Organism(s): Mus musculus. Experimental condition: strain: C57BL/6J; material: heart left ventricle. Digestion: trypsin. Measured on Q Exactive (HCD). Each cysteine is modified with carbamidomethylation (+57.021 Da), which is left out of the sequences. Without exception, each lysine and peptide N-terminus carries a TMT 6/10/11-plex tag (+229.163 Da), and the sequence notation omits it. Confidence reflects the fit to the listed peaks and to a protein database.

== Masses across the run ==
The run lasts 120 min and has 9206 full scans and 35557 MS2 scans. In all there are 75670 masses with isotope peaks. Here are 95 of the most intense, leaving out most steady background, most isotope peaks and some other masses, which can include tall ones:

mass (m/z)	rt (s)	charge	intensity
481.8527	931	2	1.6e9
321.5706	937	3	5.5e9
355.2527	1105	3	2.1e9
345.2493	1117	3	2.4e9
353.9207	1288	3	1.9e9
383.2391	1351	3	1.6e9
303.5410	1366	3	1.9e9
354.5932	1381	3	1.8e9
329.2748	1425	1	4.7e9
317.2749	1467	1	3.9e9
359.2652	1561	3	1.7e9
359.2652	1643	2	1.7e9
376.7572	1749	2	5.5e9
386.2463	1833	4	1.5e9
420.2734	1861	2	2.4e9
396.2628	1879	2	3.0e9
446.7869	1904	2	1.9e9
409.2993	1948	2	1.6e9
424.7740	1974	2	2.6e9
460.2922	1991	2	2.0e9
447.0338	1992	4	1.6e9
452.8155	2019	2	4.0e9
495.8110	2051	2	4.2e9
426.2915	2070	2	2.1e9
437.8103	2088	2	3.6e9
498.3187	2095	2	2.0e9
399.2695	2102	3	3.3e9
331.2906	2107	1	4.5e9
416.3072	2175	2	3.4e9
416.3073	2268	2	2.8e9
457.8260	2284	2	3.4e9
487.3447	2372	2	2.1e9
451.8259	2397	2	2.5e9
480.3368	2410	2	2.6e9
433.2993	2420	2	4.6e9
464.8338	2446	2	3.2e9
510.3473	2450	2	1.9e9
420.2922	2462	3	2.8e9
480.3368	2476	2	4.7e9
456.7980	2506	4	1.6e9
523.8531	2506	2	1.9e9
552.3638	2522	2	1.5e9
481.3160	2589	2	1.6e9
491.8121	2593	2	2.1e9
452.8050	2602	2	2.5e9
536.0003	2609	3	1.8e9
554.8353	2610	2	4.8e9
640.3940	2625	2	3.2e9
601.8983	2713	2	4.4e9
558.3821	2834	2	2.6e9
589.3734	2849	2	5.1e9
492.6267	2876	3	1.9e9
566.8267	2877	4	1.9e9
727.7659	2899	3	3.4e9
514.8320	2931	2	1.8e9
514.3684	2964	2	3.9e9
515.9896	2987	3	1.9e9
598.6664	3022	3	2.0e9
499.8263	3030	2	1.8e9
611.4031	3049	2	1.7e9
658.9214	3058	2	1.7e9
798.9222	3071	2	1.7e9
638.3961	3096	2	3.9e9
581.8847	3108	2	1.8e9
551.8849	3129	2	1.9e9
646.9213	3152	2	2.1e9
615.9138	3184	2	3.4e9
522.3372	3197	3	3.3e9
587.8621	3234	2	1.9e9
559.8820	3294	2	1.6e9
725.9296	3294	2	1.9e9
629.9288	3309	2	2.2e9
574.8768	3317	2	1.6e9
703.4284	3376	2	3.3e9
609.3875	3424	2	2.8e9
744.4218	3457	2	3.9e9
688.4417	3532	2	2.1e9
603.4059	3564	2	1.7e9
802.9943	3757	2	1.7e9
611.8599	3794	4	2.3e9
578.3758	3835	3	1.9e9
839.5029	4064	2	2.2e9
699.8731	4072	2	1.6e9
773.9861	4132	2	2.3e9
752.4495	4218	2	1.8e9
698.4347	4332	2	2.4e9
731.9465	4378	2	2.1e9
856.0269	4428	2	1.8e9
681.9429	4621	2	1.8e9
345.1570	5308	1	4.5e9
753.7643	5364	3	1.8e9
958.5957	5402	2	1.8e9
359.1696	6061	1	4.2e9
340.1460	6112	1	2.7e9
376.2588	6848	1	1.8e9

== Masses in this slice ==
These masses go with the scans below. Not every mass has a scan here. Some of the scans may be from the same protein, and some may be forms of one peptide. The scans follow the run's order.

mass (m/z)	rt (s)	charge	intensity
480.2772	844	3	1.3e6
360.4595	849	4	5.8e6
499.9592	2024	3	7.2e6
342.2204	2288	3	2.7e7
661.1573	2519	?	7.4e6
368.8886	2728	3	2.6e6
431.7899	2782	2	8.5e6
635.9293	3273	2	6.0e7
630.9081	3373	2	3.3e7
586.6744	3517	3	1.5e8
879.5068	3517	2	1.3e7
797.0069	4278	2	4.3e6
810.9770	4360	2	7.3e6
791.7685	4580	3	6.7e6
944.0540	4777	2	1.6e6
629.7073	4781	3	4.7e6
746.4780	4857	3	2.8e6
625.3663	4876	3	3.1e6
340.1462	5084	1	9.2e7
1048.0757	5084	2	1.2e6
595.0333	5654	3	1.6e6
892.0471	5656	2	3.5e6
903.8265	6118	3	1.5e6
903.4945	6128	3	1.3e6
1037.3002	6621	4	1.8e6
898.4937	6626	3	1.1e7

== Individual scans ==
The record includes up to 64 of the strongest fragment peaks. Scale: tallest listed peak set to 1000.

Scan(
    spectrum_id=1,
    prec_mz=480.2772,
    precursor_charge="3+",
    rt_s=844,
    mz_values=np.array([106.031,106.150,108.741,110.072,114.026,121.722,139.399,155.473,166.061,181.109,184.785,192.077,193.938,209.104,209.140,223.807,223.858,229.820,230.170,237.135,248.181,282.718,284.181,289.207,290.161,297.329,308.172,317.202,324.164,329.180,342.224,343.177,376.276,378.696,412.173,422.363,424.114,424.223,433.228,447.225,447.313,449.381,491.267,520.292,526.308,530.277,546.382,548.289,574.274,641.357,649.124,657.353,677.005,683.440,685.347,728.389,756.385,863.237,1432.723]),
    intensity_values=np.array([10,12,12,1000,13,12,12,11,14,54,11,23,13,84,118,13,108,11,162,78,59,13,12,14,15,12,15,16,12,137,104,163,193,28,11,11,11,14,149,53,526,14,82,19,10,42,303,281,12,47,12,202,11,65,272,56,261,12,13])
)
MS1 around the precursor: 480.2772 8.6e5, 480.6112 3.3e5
Matches:
#1 SSSGHAHVAK	99%
From: Aspartate-beta-hydroxylase (Asph, A2AL78)
Fragment assignments:
110.07,immonium H
447.31,y2
546.38,y3
548.29,b4
685.35,b5
756.39,b6
657.35,a5
376.28,y1
343.18,b5++
230.17,whole tag
209.14,HV-CO internal
342.22,y4++
209.10,HA internal
491.27,b3
237.14,HV internal
683.44,y4
728.39,a6
181.11,HA-CO internal
447.23,b7++
530.28,b4-H2O
378.70,b6++
520.29,a4
317.20,b1
308.17,AHV internal
289.21,a1

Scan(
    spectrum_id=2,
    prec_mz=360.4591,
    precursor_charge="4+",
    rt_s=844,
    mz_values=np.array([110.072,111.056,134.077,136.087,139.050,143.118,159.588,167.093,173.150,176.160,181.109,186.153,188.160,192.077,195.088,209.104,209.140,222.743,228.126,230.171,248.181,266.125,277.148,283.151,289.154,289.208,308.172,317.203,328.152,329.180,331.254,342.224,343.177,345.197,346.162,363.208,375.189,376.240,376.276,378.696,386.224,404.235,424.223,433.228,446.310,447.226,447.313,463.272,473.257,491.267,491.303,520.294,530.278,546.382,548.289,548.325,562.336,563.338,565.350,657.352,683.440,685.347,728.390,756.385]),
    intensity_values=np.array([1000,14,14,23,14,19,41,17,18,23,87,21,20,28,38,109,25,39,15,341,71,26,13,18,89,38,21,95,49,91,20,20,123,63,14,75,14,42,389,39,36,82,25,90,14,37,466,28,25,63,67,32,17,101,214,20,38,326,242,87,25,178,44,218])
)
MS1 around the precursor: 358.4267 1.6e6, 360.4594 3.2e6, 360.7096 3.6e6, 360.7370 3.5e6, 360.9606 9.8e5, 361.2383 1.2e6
The same neutral mass as scan 1, in a different charge state and at about the same time. Recurring here: that scan's b6, b6++, b7++, y1, y2, y3, y4 and y4++.
Matches:
#1 SSSGHAHVAK	99%
From: Aspartate-beta-hydroxylase (Asph, A2AL78)
Fragment assignments:
110.07,immonium H
447.31,y2
376.28,y1
230.17,whole tag
756.39,b6
548.29,b4
685.35,b5
343.18,b5++
209.10,HA internal
546.38,y3
317.20,b1
181.11,HA-CO internal
657.35,a5
404.24,b2
491.27,b3
728.39,a6
376.24,a2
378.70,b6++
195.09,GH internal
289.21,a1
447.23,b7++
386.22,b2-H2O
520.29,a4
463.27,a3
266.13,GHA internal
683.44,y4
473.26,b3-H2O
308.17,AHV internal
342.22,y4++
167.09,GH-CO internal
530.28,b4-H2O
346.16,HAH internal

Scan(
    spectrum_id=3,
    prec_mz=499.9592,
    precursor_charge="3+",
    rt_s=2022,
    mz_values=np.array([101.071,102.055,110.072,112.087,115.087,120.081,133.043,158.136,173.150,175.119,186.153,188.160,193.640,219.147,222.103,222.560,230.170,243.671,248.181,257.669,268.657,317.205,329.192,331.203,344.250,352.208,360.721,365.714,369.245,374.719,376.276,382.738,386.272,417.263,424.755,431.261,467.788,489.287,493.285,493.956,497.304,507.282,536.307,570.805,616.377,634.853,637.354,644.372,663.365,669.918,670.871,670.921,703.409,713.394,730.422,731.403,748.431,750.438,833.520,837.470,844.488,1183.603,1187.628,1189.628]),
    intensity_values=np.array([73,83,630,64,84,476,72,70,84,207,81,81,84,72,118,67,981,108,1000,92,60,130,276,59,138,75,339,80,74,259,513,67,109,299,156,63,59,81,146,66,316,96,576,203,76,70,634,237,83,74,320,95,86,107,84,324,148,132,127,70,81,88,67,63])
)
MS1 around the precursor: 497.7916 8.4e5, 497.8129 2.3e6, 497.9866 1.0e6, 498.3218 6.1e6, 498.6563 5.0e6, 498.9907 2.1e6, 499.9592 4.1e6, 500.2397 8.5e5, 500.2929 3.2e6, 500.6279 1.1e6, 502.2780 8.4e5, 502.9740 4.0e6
Matches:
#1 RQFSITCK	99%
From: Complement component receptor 1-like protein (Cr1l, Q64735)
Fragment assignments:
230.17,whole tag
637.35,y3
536.31,y2
376.28,y1
120.08,immonium F
731.40,b4-NH3
497.30,b2-NH3
374.72,b4++
644.37,b3-NH3
748.43,b4
750.44,y4
386.27,b1
257.67,b2++
730.42,b4-H2O
193.64,b1++
844.49,b5-NH3
365.71,b4-H2O++
101.07,immonium Q
133.04,immonium C(cam)
837.47,y5
493.96,parent-H2O+++
112.09,immonium R-NH3
431.26,b5++
268.66,y2++
331.20,b3++

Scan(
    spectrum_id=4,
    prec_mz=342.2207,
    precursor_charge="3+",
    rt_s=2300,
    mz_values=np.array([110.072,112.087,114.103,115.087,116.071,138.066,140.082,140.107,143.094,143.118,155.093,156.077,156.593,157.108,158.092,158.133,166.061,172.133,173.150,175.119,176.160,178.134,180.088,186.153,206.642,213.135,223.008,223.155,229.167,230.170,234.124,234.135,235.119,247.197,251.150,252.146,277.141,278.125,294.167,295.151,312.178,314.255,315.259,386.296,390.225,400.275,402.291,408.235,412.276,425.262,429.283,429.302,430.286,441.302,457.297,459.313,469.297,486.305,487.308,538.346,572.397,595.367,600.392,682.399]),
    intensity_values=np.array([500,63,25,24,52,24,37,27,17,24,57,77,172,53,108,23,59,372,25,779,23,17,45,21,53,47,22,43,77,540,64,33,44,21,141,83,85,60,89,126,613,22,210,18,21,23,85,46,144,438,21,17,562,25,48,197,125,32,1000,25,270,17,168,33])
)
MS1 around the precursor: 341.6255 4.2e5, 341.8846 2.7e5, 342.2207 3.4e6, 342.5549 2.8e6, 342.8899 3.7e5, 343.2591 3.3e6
Matches:
#1 ISLGIHR	75%
Fragment assignments:
175.12,y1
312.18,y2
430.29,b2
230.17,whole tag
110.07,immonium H
425.26,y3
572.40,a4
315.26,a1
156.59,y2++
600.39,b4
412.28,b2-H2O
251.15,IH internal
295.15,y2-NH3
158.09,y1-NH3
294.17,y2-H2O
402.29,a2
112.09,immonium R-NH3
157.11,y1-H2O
213.14,y3++
408.24,y3-NH3
223.16,IH-CO internal
682.40,y6
595.37,y5

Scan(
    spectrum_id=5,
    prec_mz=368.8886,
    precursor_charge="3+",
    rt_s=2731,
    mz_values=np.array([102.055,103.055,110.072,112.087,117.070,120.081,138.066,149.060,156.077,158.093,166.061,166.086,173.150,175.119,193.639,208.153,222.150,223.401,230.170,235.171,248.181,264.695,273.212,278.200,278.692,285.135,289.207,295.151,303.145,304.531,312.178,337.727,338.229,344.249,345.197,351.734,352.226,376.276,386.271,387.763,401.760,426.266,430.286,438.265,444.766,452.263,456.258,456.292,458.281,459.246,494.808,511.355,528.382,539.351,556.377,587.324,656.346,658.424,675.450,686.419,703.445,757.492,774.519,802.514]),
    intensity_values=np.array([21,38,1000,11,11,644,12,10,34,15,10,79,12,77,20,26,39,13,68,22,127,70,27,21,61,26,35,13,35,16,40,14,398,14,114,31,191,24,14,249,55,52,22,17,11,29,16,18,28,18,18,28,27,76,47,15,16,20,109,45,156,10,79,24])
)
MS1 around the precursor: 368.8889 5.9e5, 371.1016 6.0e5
Matches:
#1 RGLFVHF	99%
From: Amine oxidase [flavin-containing] B (Maob, Q8BW75)
Fragment assignments:
110.07,immonium H
120.08,immonium F
352.23,b4++
703.45,b4
675.45,a4
774.52,a5
166.09,y1
539.35,b3-NH3
230.17,whole tag
278.69,b3++
401.76,b5++
426.27,b2-NH3
556.38,b3
686.42,b4-NH3
222.15,b2++
303.15,y2
528.38,a3
285.14,y2-H2O
802.51,b5
193.64,b1++
386.27,b1
112.09,immonium R-NH3

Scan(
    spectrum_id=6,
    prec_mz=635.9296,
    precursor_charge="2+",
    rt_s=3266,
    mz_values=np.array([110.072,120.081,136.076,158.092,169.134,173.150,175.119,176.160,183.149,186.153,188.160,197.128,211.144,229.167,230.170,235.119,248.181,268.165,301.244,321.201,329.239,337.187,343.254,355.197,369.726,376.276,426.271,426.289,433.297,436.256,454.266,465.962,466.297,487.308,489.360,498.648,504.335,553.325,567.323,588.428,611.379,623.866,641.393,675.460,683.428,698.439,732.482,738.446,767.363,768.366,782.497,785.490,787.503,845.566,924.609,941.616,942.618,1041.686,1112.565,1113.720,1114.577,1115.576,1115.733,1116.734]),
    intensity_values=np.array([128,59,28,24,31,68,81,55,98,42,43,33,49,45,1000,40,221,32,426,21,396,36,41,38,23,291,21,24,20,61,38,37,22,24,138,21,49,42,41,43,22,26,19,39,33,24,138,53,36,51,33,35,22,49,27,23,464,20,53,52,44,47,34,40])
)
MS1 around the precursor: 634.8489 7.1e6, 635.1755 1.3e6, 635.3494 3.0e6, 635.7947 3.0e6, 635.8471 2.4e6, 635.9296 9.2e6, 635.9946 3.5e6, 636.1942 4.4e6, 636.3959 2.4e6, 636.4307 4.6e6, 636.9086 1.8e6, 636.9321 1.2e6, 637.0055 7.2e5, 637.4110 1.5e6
Matches:
#1 VPLGSVIK	99%
From: Amine oxidase [flavin-containing] B (Maob, Q8BW75)
Fragment assignments:
230.17,whole tag
942.62,y7
301.24,a1
329.24,b1
376.28,y1
489.36,y2
732.48,y5
845.57,y6
588.43,y3
675.46,y4
355.20,PLGS internal
454.27,PLGSV internal
782.50,b6
683.43,b5
268.17,PLG internal
924.61,y7-H2O
426.29,b2

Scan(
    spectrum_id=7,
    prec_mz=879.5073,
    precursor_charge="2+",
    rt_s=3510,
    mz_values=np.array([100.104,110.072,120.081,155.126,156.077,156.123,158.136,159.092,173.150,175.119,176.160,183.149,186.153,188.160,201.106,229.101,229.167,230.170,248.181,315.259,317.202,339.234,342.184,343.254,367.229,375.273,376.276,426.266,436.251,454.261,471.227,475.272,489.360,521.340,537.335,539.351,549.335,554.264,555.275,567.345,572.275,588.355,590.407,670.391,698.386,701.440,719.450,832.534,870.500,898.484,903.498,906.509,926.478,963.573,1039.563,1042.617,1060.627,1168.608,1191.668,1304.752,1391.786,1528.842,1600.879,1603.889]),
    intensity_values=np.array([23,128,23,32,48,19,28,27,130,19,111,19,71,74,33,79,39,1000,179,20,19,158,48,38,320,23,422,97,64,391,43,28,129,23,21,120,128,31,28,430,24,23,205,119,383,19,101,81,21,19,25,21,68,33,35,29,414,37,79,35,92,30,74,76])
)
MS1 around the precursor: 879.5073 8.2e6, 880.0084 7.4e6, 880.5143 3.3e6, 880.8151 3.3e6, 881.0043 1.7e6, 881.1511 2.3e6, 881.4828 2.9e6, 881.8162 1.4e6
Matches:
#1 HSLMPMLETLK	99%
From: Apolipoprotein A-I (Apoa1, Q00623)
Fragment assignments:
230.17,whole tag
567.35,b3
376.28,y1
1060.63,y7
454.26,b2
698.39,b4
367.23,b1
590.41,y3
339.23,a1
489.36,y2
549.34,b3-H2O
110.07,immonium H
539.35,a3
670.39,a4
719.45,y4
426.27,a2
1391.79,y10
832.53,y5
229.10,MP internal
1191.67,y8
926.48,b6
436.25,b2-H2O
342.18,LMP internal
471.23,PMLE internal
1168.61,b8
1039.56,b7
1304.75,y9
201.11,MP-CO internal
963.57,y6
1042.62,y7-H2O
572.28,PMLET internal
870.50,parent-H2O++
898.48,a6
701.44,y4-H2O

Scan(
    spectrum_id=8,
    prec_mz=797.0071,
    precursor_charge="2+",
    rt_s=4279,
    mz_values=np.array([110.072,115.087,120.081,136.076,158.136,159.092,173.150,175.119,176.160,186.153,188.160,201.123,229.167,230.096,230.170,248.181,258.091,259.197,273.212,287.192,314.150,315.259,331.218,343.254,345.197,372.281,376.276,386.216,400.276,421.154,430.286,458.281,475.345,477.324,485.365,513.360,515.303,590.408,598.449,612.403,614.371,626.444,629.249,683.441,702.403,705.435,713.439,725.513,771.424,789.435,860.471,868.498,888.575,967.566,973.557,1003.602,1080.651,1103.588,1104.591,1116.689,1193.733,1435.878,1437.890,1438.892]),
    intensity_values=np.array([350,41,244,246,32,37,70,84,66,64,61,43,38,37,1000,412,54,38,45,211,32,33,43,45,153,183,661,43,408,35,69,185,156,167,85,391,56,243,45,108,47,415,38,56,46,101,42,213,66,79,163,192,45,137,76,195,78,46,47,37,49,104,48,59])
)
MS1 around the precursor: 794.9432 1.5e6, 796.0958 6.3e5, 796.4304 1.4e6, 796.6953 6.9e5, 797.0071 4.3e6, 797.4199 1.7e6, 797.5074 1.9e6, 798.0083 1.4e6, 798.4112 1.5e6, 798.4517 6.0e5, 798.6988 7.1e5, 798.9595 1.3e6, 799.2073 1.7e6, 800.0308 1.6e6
Matches:
#1 GIILVYDITK	99%
From: Ras-related protein Rab-12 (Rab12, P35283)
Fragment assignments:
230.17,whole tag
376.28,y1
626.44,b4
400.28,b2
513.36,b3
136.08,immonium Y
590.41,y3
725.51,b5
287.19,b1
1003.60,b7
868.50,y5
372.28,a2
477.32,y2
967.57,y6
705.44,y4
485.37,a3
1080.65,y7
1193.73,y8
598.45,a4
888.58,b6
259.20,a1
1116.69,b8

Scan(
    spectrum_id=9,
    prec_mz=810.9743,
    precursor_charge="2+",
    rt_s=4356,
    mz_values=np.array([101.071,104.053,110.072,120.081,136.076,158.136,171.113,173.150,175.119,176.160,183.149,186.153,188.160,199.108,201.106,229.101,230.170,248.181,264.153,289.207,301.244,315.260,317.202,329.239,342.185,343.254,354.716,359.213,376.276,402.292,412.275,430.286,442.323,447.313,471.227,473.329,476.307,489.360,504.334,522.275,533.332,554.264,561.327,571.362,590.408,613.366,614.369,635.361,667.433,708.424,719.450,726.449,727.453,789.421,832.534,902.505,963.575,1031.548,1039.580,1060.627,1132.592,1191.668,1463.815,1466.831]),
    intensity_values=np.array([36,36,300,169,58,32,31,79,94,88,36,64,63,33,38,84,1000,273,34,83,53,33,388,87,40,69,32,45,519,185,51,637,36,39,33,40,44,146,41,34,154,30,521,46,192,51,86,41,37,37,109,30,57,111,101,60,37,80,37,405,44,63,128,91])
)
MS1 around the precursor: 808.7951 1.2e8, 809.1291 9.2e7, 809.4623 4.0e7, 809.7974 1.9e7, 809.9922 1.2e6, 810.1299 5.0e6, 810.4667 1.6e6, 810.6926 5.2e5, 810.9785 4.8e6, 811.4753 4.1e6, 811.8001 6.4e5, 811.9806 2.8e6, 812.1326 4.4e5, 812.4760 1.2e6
Relative to scan 7, the neutral mass is about 137.07 Da lighter. The peaks in common include scan 7's y1, y2, y3, y4, y5, y6, y7 and y8. Shifted by that mass: scan 7's b2 to 317.20 (b1 here), b3 to 430.29 (b2 here), b4 to 561.33 (b3 here), b6 to 789.42 (b5 here), b7 to 902.51 (b6 here).
Matches:
#1 SLMPMLETLK	99%
From: Apolipoprotein A-I (Apoa1, Q00623)
Fragment assignments:
230.17,whole tag
430.29,b2
561.33,b3
376.28,y1
1060.63,y7
317.20,b1
590.41,y3
402.29,a2
533.33,a3
489.36,y2
789.42,b5
719.45,y4
832.53,y5
229.10,MP internal
289.21,a1
1031.55,b7
1191.67,y8
902.51,b6
412.28,b2-H2O
1132.59,b8
342.19,LMP internal
201.11,MP-CO internal
963.58,y6
104.05,immonium M
471.23,PMLE internal

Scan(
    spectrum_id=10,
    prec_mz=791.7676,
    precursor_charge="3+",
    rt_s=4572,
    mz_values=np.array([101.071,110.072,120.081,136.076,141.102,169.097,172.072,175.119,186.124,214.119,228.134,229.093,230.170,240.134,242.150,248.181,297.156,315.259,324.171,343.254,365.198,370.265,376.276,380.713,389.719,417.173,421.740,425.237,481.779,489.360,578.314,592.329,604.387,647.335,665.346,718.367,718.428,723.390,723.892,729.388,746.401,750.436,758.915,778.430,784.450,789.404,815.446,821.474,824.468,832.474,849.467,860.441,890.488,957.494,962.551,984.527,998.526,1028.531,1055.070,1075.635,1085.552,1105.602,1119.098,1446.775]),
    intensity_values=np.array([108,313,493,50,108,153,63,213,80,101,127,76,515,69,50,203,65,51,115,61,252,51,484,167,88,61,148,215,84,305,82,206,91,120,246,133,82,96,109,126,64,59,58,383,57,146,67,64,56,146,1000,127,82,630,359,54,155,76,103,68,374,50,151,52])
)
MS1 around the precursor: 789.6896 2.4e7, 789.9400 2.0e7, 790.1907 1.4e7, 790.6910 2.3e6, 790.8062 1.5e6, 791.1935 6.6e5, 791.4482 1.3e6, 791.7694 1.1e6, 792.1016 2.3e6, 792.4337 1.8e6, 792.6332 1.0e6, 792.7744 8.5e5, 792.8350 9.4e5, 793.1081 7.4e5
Matches:
#1 SNFSLAILNVGAPAAGMNAAVR	99%
From: ATP-dependent 6-phosphofructokinase, liver type (Pfkl, P12382)
Fragment assignments:
849.47,b6
957.49,y10
230.17,whole tag
120.08,immonium F
778.43,b5
1085.55,y12
962.55,b7
665.35,b4
175.12,y1
169.10,AP internal
789.40,y8
718.37,y7
228.13,LN internal
860.44,y9
647.34,b4-H2O
141.10,AP-CO internal
214.12,NV internal
578.31,b3
186.12,NV-CO internal
1028.53,y11
240.13,APA internal
1075.64,b8
297.16,GAPA internal
821.47,a6
750.44,a5
242.15,AAV internal

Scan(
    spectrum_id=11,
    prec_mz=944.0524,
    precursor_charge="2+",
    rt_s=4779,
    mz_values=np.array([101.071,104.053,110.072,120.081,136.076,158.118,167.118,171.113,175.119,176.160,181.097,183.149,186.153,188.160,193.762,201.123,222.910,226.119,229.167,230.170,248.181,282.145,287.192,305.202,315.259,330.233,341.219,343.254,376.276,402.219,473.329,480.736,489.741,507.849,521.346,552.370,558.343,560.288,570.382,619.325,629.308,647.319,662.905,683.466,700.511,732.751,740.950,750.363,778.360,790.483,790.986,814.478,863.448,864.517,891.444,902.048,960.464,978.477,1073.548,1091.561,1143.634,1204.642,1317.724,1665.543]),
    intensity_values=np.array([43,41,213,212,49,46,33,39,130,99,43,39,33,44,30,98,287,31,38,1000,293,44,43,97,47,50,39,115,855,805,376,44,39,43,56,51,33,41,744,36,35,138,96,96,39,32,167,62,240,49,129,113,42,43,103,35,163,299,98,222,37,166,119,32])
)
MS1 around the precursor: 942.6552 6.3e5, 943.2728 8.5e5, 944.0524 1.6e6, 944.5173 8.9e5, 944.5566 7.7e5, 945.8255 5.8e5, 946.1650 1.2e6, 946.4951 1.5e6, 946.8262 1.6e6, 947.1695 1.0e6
Matches:
#1 GN(deam)GTSMISLIIPPK	99%
From: Eukaryotic peptide chain release factor subunit 1 (Etf1, Q8BWY3)
Fragment assignments:
230.17,whole tag
376.28,y1
402.22,b2
570.38,y3
473.33,y2
978.48,b8
778.36,b6
1091.56,b9
1204.64,b10
960.46,b8-H2O
647.32,b5
1317.72,b11
891.44,b7
1073.55,b9-H2O
201.12,IS internal
683.47,y4
750.36,a6
552.37,y3-H2O
287.19,b1
863.45,a7
104.05,immonium M
560.29,b4
619.33,a5
629.31,b5-H2O

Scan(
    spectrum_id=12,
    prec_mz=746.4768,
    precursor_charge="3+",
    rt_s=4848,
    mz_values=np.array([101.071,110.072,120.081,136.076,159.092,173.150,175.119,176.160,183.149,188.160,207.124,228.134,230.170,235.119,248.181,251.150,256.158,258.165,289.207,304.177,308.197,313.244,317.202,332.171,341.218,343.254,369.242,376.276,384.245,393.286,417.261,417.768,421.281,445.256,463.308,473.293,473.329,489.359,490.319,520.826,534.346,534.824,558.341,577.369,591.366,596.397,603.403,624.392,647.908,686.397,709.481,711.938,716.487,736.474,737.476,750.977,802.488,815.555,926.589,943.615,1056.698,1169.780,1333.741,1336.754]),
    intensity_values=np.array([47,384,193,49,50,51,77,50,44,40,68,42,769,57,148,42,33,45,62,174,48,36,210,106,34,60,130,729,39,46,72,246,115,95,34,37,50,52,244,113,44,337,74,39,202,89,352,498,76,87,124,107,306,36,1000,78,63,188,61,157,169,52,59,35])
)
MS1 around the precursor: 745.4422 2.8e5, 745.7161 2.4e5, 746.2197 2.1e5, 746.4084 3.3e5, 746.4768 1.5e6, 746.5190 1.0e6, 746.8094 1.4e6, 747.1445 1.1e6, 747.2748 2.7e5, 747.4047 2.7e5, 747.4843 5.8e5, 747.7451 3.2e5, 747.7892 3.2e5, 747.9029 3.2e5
Matches:
#1 SPPILPPHLLQVILNK	99%
From: 5'-AMP-activated protein kinase subunit beta-2 (Prkab2, Q6PAM0)
Fragment assignments:
737.48,b5
230.17,whole tag
376.28,y1
624.39,b4
110.07,immonium H
603.40,y3
534.82,b8++
716.49,y4
490.32,y2
317.20,b1
591.37,b9++
815.56,y5
1056.70,y7
943.62,y6
709.48,a5
421.28,PPIL internal
711.94,b11++
332.17,PPH internal
445.26,LPPH internal
596.40,a4
686.40,PPHLLQ internal
750.98,y11++
647.91,b10++
558.34,PPHLL internal
207.12,PH-CO internal
289.21,a1
926.59,y6-NH3
235.12,PH internal
1169.78,y8
308.20,PPI internal
101.07,immonium Q
251.15,HL internal
228.13,QV internal
473.29,y2-NH3
341.22,LQV internal

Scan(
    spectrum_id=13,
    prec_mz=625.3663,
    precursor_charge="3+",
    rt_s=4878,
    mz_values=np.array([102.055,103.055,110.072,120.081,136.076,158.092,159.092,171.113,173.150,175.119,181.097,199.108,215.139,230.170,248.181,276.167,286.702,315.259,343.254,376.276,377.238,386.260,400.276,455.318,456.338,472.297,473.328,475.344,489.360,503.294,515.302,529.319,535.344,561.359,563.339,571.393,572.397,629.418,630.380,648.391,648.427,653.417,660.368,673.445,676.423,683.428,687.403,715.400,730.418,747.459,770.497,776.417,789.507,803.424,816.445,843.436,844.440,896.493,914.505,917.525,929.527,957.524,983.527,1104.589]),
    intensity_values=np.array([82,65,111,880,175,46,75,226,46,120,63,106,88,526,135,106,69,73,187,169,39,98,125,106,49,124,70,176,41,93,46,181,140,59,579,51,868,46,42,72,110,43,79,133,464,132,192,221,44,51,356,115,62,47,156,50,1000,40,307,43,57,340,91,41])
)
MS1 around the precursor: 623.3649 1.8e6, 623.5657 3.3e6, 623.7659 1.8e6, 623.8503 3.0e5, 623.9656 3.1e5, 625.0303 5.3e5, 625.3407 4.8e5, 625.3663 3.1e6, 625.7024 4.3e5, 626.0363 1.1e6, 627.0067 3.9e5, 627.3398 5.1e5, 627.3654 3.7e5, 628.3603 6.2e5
Matches:
#1 LEGWELFPTPKV	99%
From: NADH dehydrogenase [ubiquinone] 1 alpha subcomplex subunit 11 (Ndufa11, Q9D8B4)
Fragment assignments:
844.44,b5
120.08,immonium F
572.40,y3
230.17,whole tag
770.50,y5
957.52,b6
171.11,PT-CO internal
715.40,b4
687.40,a4
343.25,b1
529.32,b3
475.34,y2
816.45,a5
673.45,y4
472.30,b2
455.32,PK internal
199.11,PT internal
102.06,immonium E
159.09,immonium W
315.26,a1
286.70,y3++
181.10,PT-H2O internal
929.53,a6
653.42,PTPK internal
1104.59,b7
377.24,y5-NH3++

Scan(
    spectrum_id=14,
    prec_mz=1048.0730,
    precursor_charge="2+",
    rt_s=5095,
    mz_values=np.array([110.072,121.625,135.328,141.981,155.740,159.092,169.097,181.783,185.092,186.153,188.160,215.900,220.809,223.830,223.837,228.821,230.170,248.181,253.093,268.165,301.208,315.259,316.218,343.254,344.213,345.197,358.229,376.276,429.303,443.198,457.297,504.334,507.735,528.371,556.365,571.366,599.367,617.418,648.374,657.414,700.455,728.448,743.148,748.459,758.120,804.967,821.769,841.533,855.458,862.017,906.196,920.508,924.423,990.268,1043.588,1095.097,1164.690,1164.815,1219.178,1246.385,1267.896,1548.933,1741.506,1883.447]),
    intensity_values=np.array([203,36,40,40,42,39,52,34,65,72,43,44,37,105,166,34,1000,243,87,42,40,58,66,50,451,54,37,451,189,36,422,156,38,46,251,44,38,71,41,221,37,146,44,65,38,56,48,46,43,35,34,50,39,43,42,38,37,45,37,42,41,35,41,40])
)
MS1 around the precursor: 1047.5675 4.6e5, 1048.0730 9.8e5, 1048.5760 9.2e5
Matches:
#1 NLVTALSDMGDMLQK at M+1	99%
From: Collagen alpha-1(XV) chain (Col15a1, O35206)
Fragment assignments:
230.17,whole tag
344.21,b1
376.28,y1
457.30,b2
556.37,b3
657.41,b4
429.30,a2
504.33,y2
728.45,b5
617.42,y3
316.22,a1
748.46,y4
920.51,y6
528.37,a3
841.53,b6
1043.59,b8
700.46,a5

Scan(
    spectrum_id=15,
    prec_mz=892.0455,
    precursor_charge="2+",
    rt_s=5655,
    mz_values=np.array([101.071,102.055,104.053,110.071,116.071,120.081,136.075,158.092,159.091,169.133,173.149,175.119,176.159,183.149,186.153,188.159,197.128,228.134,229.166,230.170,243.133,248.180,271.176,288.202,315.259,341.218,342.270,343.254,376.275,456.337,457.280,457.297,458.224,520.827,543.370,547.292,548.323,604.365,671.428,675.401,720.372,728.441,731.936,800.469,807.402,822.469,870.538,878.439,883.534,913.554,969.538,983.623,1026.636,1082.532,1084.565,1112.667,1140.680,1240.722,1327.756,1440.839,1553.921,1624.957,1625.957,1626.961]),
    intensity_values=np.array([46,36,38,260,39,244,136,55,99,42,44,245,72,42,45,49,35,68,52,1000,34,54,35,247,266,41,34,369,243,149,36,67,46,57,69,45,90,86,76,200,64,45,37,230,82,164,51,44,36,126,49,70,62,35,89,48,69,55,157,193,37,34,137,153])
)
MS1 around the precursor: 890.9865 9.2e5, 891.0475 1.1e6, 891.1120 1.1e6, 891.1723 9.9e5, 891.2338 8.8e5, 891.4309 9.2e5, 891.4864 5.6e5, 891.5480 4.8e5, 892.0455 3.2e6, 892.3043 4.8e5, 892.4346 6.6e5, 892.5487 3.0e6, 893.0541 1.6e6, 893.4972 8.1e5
Matches:
#1 IISQEILNLIELR	99%
From: Interferon-inducible GTPase 1 (Iigp1, Q9QZ85)
Fragment assignments:
230.17,whole tag
343.25,b1
315.26,a1
288.20,y2
175.12,y1
800.47,b5
1440.84,y12
1327.76,y11
456.34,b2
913.55,b6
548.32,y9-NH3++
671.43,b4
983.62,y8
1140.68,b8
543.37,b3
1026.64,b7
158.09,y1-NH3
1240.72,y10
870.54,y7
1112.67,y9
458.22,ISQE internal
101.07,immonium Q
341.22,ILN internal
883.53,parent-NH3++
102.06,immonium E
271.18,y2-NH3

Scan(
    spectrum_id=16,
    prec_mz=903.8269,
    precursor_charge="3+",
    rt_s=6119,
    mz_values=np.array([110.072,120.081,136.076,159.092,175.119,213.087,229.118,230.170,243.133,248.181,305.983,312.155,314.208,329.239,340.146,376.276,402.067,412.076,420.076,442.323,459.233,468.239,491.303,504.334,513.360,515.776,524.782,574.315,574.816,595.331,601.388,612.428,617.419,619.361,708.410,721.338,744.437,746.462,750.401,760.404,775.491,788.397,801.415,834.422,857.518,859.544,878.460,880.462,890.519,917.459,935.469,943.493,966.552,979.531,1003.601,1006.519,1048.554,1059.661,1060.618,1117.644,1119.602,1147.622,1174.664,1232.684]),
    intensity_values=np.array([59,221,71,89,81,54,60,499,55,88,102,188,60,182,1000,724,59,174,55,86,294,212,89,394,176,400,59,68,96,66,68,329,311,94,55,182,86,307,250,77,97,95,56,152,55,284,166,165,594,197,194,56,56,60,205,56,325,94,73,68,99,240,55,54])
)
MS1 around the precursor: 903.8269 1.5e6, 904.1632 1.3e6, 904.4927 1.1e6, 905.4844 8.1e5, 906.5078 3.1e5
Matches:
#1 TM(ox)QDITLVVETLLQQMQDK at M+1	99%
From: Heat shock factor-binding protein 1 (Hsbp1, Q9CQZ1)
Fragment assignments:
376.28,y1
230.17,whole tag
1048.55,b7
750.40,y4
1147.62,b8
917.46,b6-H2O
935.47,b6
721.34,b4
878.46,y5
834.42,b5
1119.60,y7
619.36,y3
491.30,y2
314.21,TLV internal
1006.52,y6
1232.68,y8

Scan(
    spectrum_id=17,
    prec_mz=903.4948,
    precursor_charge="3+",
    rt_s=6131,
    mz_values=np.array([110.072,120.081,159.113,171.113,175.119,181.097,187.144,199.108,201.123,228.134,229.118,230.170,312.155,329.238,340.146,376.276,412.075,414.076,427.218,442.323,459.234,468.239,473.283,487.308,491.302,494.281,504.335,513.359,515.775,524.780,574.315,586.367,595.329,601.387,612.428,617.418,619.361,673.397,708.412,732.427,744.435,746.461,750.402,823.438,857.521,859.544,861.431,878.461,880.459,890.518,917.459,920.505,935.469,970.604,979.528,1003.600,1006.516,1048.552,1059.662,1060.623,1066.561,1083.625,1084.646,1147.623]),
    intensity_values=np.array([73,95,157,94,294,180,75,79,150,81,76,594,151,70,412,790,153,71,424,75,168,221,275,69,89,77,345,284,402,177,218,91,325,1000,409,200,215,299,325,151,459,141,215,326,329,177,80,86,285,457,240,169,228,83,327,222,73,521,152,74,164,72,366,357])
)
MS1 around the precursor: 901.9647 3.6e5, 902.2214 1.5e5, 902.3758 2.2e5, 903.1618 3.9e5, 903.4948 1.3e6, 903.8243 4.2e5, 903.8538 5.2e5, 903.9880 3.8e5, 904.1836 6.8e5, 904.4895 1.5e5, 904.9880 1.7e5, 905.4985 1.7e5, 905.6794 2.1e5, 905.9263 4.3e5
Matches:
#1 TM(ox)QDITLVVETLLQQMQDK	99%
From: Heat shock factor-binding protein 1 (Hsbp1, Q9CQZ1)
Fragment assignments:
376.28,y1
230.17,whole tag
1048.55,b7
1147.62,b8
917.46,b6-H2O
935.47,b6
750.40,y4
619.36,y3
491.30,y2
878.46,y5
861.43,y5-NH3
1006.52,y6
1083.63,b8-CH4SO

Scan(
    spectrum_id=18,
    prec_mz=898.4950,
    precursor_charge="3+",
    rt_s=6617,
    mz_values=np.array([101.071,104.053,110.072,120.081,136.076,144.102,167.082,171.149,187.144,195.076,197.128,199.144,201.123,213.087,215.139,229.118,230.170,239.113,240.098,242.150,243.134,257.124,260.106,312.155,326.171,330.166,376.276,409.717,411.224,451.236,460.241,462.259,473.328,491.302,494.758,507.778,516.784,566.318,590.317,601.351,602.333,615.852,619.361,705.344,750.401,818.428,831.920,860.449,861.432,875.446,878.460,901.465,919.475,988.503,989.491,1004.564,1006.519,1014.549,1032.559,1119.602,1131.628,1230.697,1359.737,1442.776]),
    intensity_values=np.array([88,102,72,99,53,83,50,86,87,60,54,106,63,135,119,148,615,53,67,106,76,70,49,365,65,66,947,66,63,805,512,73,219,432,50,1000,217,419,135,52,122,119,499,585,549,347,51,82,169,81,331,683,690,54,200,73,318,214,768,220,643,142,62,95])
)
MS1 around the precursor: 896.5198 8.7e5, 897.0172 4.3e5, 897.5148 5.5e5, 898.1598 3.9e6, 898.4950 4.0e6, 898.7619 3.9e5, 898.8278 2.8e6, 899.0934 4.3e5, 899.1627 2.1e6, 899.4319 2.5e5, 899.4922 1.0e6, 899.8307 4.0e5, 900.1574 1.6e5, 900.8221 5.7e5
Matches:
#1 TMQDITLVVETLLQQMQDK at M+1	99%
From: Heat shock factor-binding protein 1 (Hsbp1, Q9CQZ1)
Fragment assignments:
376.28,y1
1032.56,b7
919.48,b6
901.47,b6-H2O
1131.63,b8
230.17,whole tag
705.34,b4
750.40,y4
619.36,y3
491.30,y2
312.16,DIT-H2O internal
818.43,b5
878.46,y5
1006.52,y6
1119.60,y7
1014.55,b7-H2O
989.49,y6-NH3
861.43,y5-NH3
229.12,DI internal
1230.70,b9
590.32,b3
602.33,y3-NH3
215.14,IT internal
242.15,LQ internal
199.14,VV internal
104.05,immonium M
1442.78,b11-H2O
101.07,immonium Q
187.14,IT-CO internal
171.15,VV-CO internal
860.45,y5-H2O
462.26,b2
1004.56,a7
257.12,QQ internal
330.17,DIT internal
201.12,DI-CO internal
1359.74,b10
197.13,IT-H2O internal
988.50,y6-H2O
601.35,y3-H2O
494.76,y6-H2O++
260.11,MQ internal

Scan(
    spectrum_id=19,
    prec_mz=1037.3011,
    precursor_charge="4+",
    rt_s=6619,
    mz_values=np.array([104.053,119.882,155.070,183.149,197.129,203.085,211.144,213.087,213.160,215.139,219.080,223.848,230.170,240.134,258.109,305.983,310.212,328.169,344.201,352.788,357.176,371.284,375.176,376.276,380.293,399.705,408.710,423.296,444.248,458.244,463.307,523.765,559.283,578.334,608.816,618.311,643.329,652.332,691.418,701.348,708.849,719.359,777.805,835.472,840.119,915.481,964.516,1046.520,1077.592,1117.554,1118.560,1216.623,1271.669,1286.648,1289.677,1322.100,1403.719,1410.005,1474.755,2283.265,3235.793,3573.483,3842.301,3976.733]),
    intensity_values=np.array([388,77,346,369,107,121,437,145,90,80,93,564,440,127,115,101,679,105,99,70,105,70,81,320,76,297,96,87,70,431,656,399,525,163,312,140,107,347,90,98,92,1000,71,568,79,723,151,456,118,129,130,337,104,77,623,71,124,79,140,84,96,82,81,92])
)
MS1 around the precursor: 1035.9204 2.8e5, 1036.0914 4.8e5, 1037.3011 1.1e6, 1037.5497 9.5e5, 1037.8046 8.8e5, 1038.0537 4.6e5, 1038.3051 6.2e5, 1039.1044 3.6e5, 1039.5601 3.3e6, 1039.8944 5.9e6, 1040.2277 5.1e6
Matches:
#1 DCLTPVMAVSMLTLQEVPIVIMANPDLEGSLDSK at M+1	90%
From: Probable leucine--tRNA ligase, mitochondrial (Lars2, Q8VDC0)
Fragment assignments:
719.36,b4
915.48,b6
310.21,VPI internal
463.31,y2
1289.68,y10
835.47,y6
1046.52,b7
230.17,whole tag
211.14,PI internal
104.05,immonium M
183.15,PI-CO internal
1216.62,b9
376.28,y1
578.33,y3
964.52,y7
213.09,PD internal
618.31,b3
1474.76,y12
1118.56,b8 isotope
1117.55,b8
1403.72,y11
203.09,MA internal
1077.59,y8
258.11,QE internal
197.13,PV internal
357.18,QEV internal
328.17,PVM internal
1271.67,y10-H2O
344.20,VIM internal
701.35,b4-H2O
219.08,SM internal
691.42,y4
213.16,IV internal
423.30,PIVI internal
215.14,LT internal

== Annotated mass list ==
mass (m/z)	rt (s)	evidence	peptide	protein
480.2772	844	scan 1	SSSGHAHVAK	Asph
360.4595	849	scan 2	SSSGHAHVAK	Asph
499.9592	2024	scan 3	RQFSITCK	Cr1l
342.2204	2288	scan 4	ISLGIHR (uncertain)	-
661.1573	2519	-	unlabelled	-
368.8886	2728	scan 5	RGLFVHF	Maob
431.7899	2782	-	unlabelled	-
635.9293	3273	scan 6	VPLGSVIK	Maob
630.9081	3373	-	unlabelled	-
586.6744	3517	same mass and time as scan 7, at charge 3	HSLMPMLETLK	Apoa1
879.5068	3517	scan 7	HSLMPMLETLK	Apoa1
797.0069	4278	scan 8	GIILVYDITK	Rab12
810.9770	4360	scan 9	SLMPMLETLK	Apoa1
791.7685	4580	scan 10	SNFSLAILNVGAPAAGMNAAVR	Pfkl
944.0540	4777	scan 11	GN(deam)GTSMISLIIPPK	Etf1
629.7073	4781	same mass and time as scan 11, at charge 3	GN(deam)GTSMISLIIPPK	Etf1
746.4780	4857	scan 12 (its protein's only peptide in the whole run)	SPPILPPHLLQVILNK	Prkab2 (rests on one peptide)
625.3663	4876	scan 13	LEGWELFPTPKV	Ndufa11
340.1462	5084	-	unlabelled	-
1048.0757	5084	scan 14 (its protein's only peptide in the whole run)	NLVTALSDMGDMLQK at M+1	Col15a1 (rests on one peptide)
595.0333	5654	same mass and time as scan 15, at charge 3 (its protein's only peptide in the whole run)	IISQEILNLIELR	Iigp1 (rests on one peptide)
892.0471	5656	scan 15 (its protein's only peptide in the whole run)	IISQEILNLIELR	Iigp1 (rests on one peptide)
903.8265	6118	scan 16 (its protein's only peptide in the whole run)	TM(ox)QDITLVVETLLQQMQDK at M+1	Hsbp1 (rests on one peptide)
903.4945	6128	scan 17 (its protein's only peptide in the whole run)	TM(ox)QDITLVVETLLQQMQDK	Hsbp1 (rests on one peptide)
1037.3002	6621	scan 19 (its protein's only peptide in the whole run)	DCLTPVMAVSMLTLQEVPIVIMANPDLEGSLDSK at M+1	Lars2 (rests on one peptide)
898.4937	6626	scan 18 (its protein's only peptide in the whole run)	TMQDITLVVETLLQQMQDK at M+1	Hsbp1 (rests on one peptide)

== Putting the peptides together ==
- Scans 5 and 6: 2 peptides of Amine oxidase [flavin-containing] B (Maob, Q8BW75). These scans cover residues 289-296 and 514-520 of its 520 residues.
- Scans 7 and 9: 2 peptides of Apolipoprotein A-I (Apoa1, Q00623). These scans cover residues 237-247 of its 264 residues.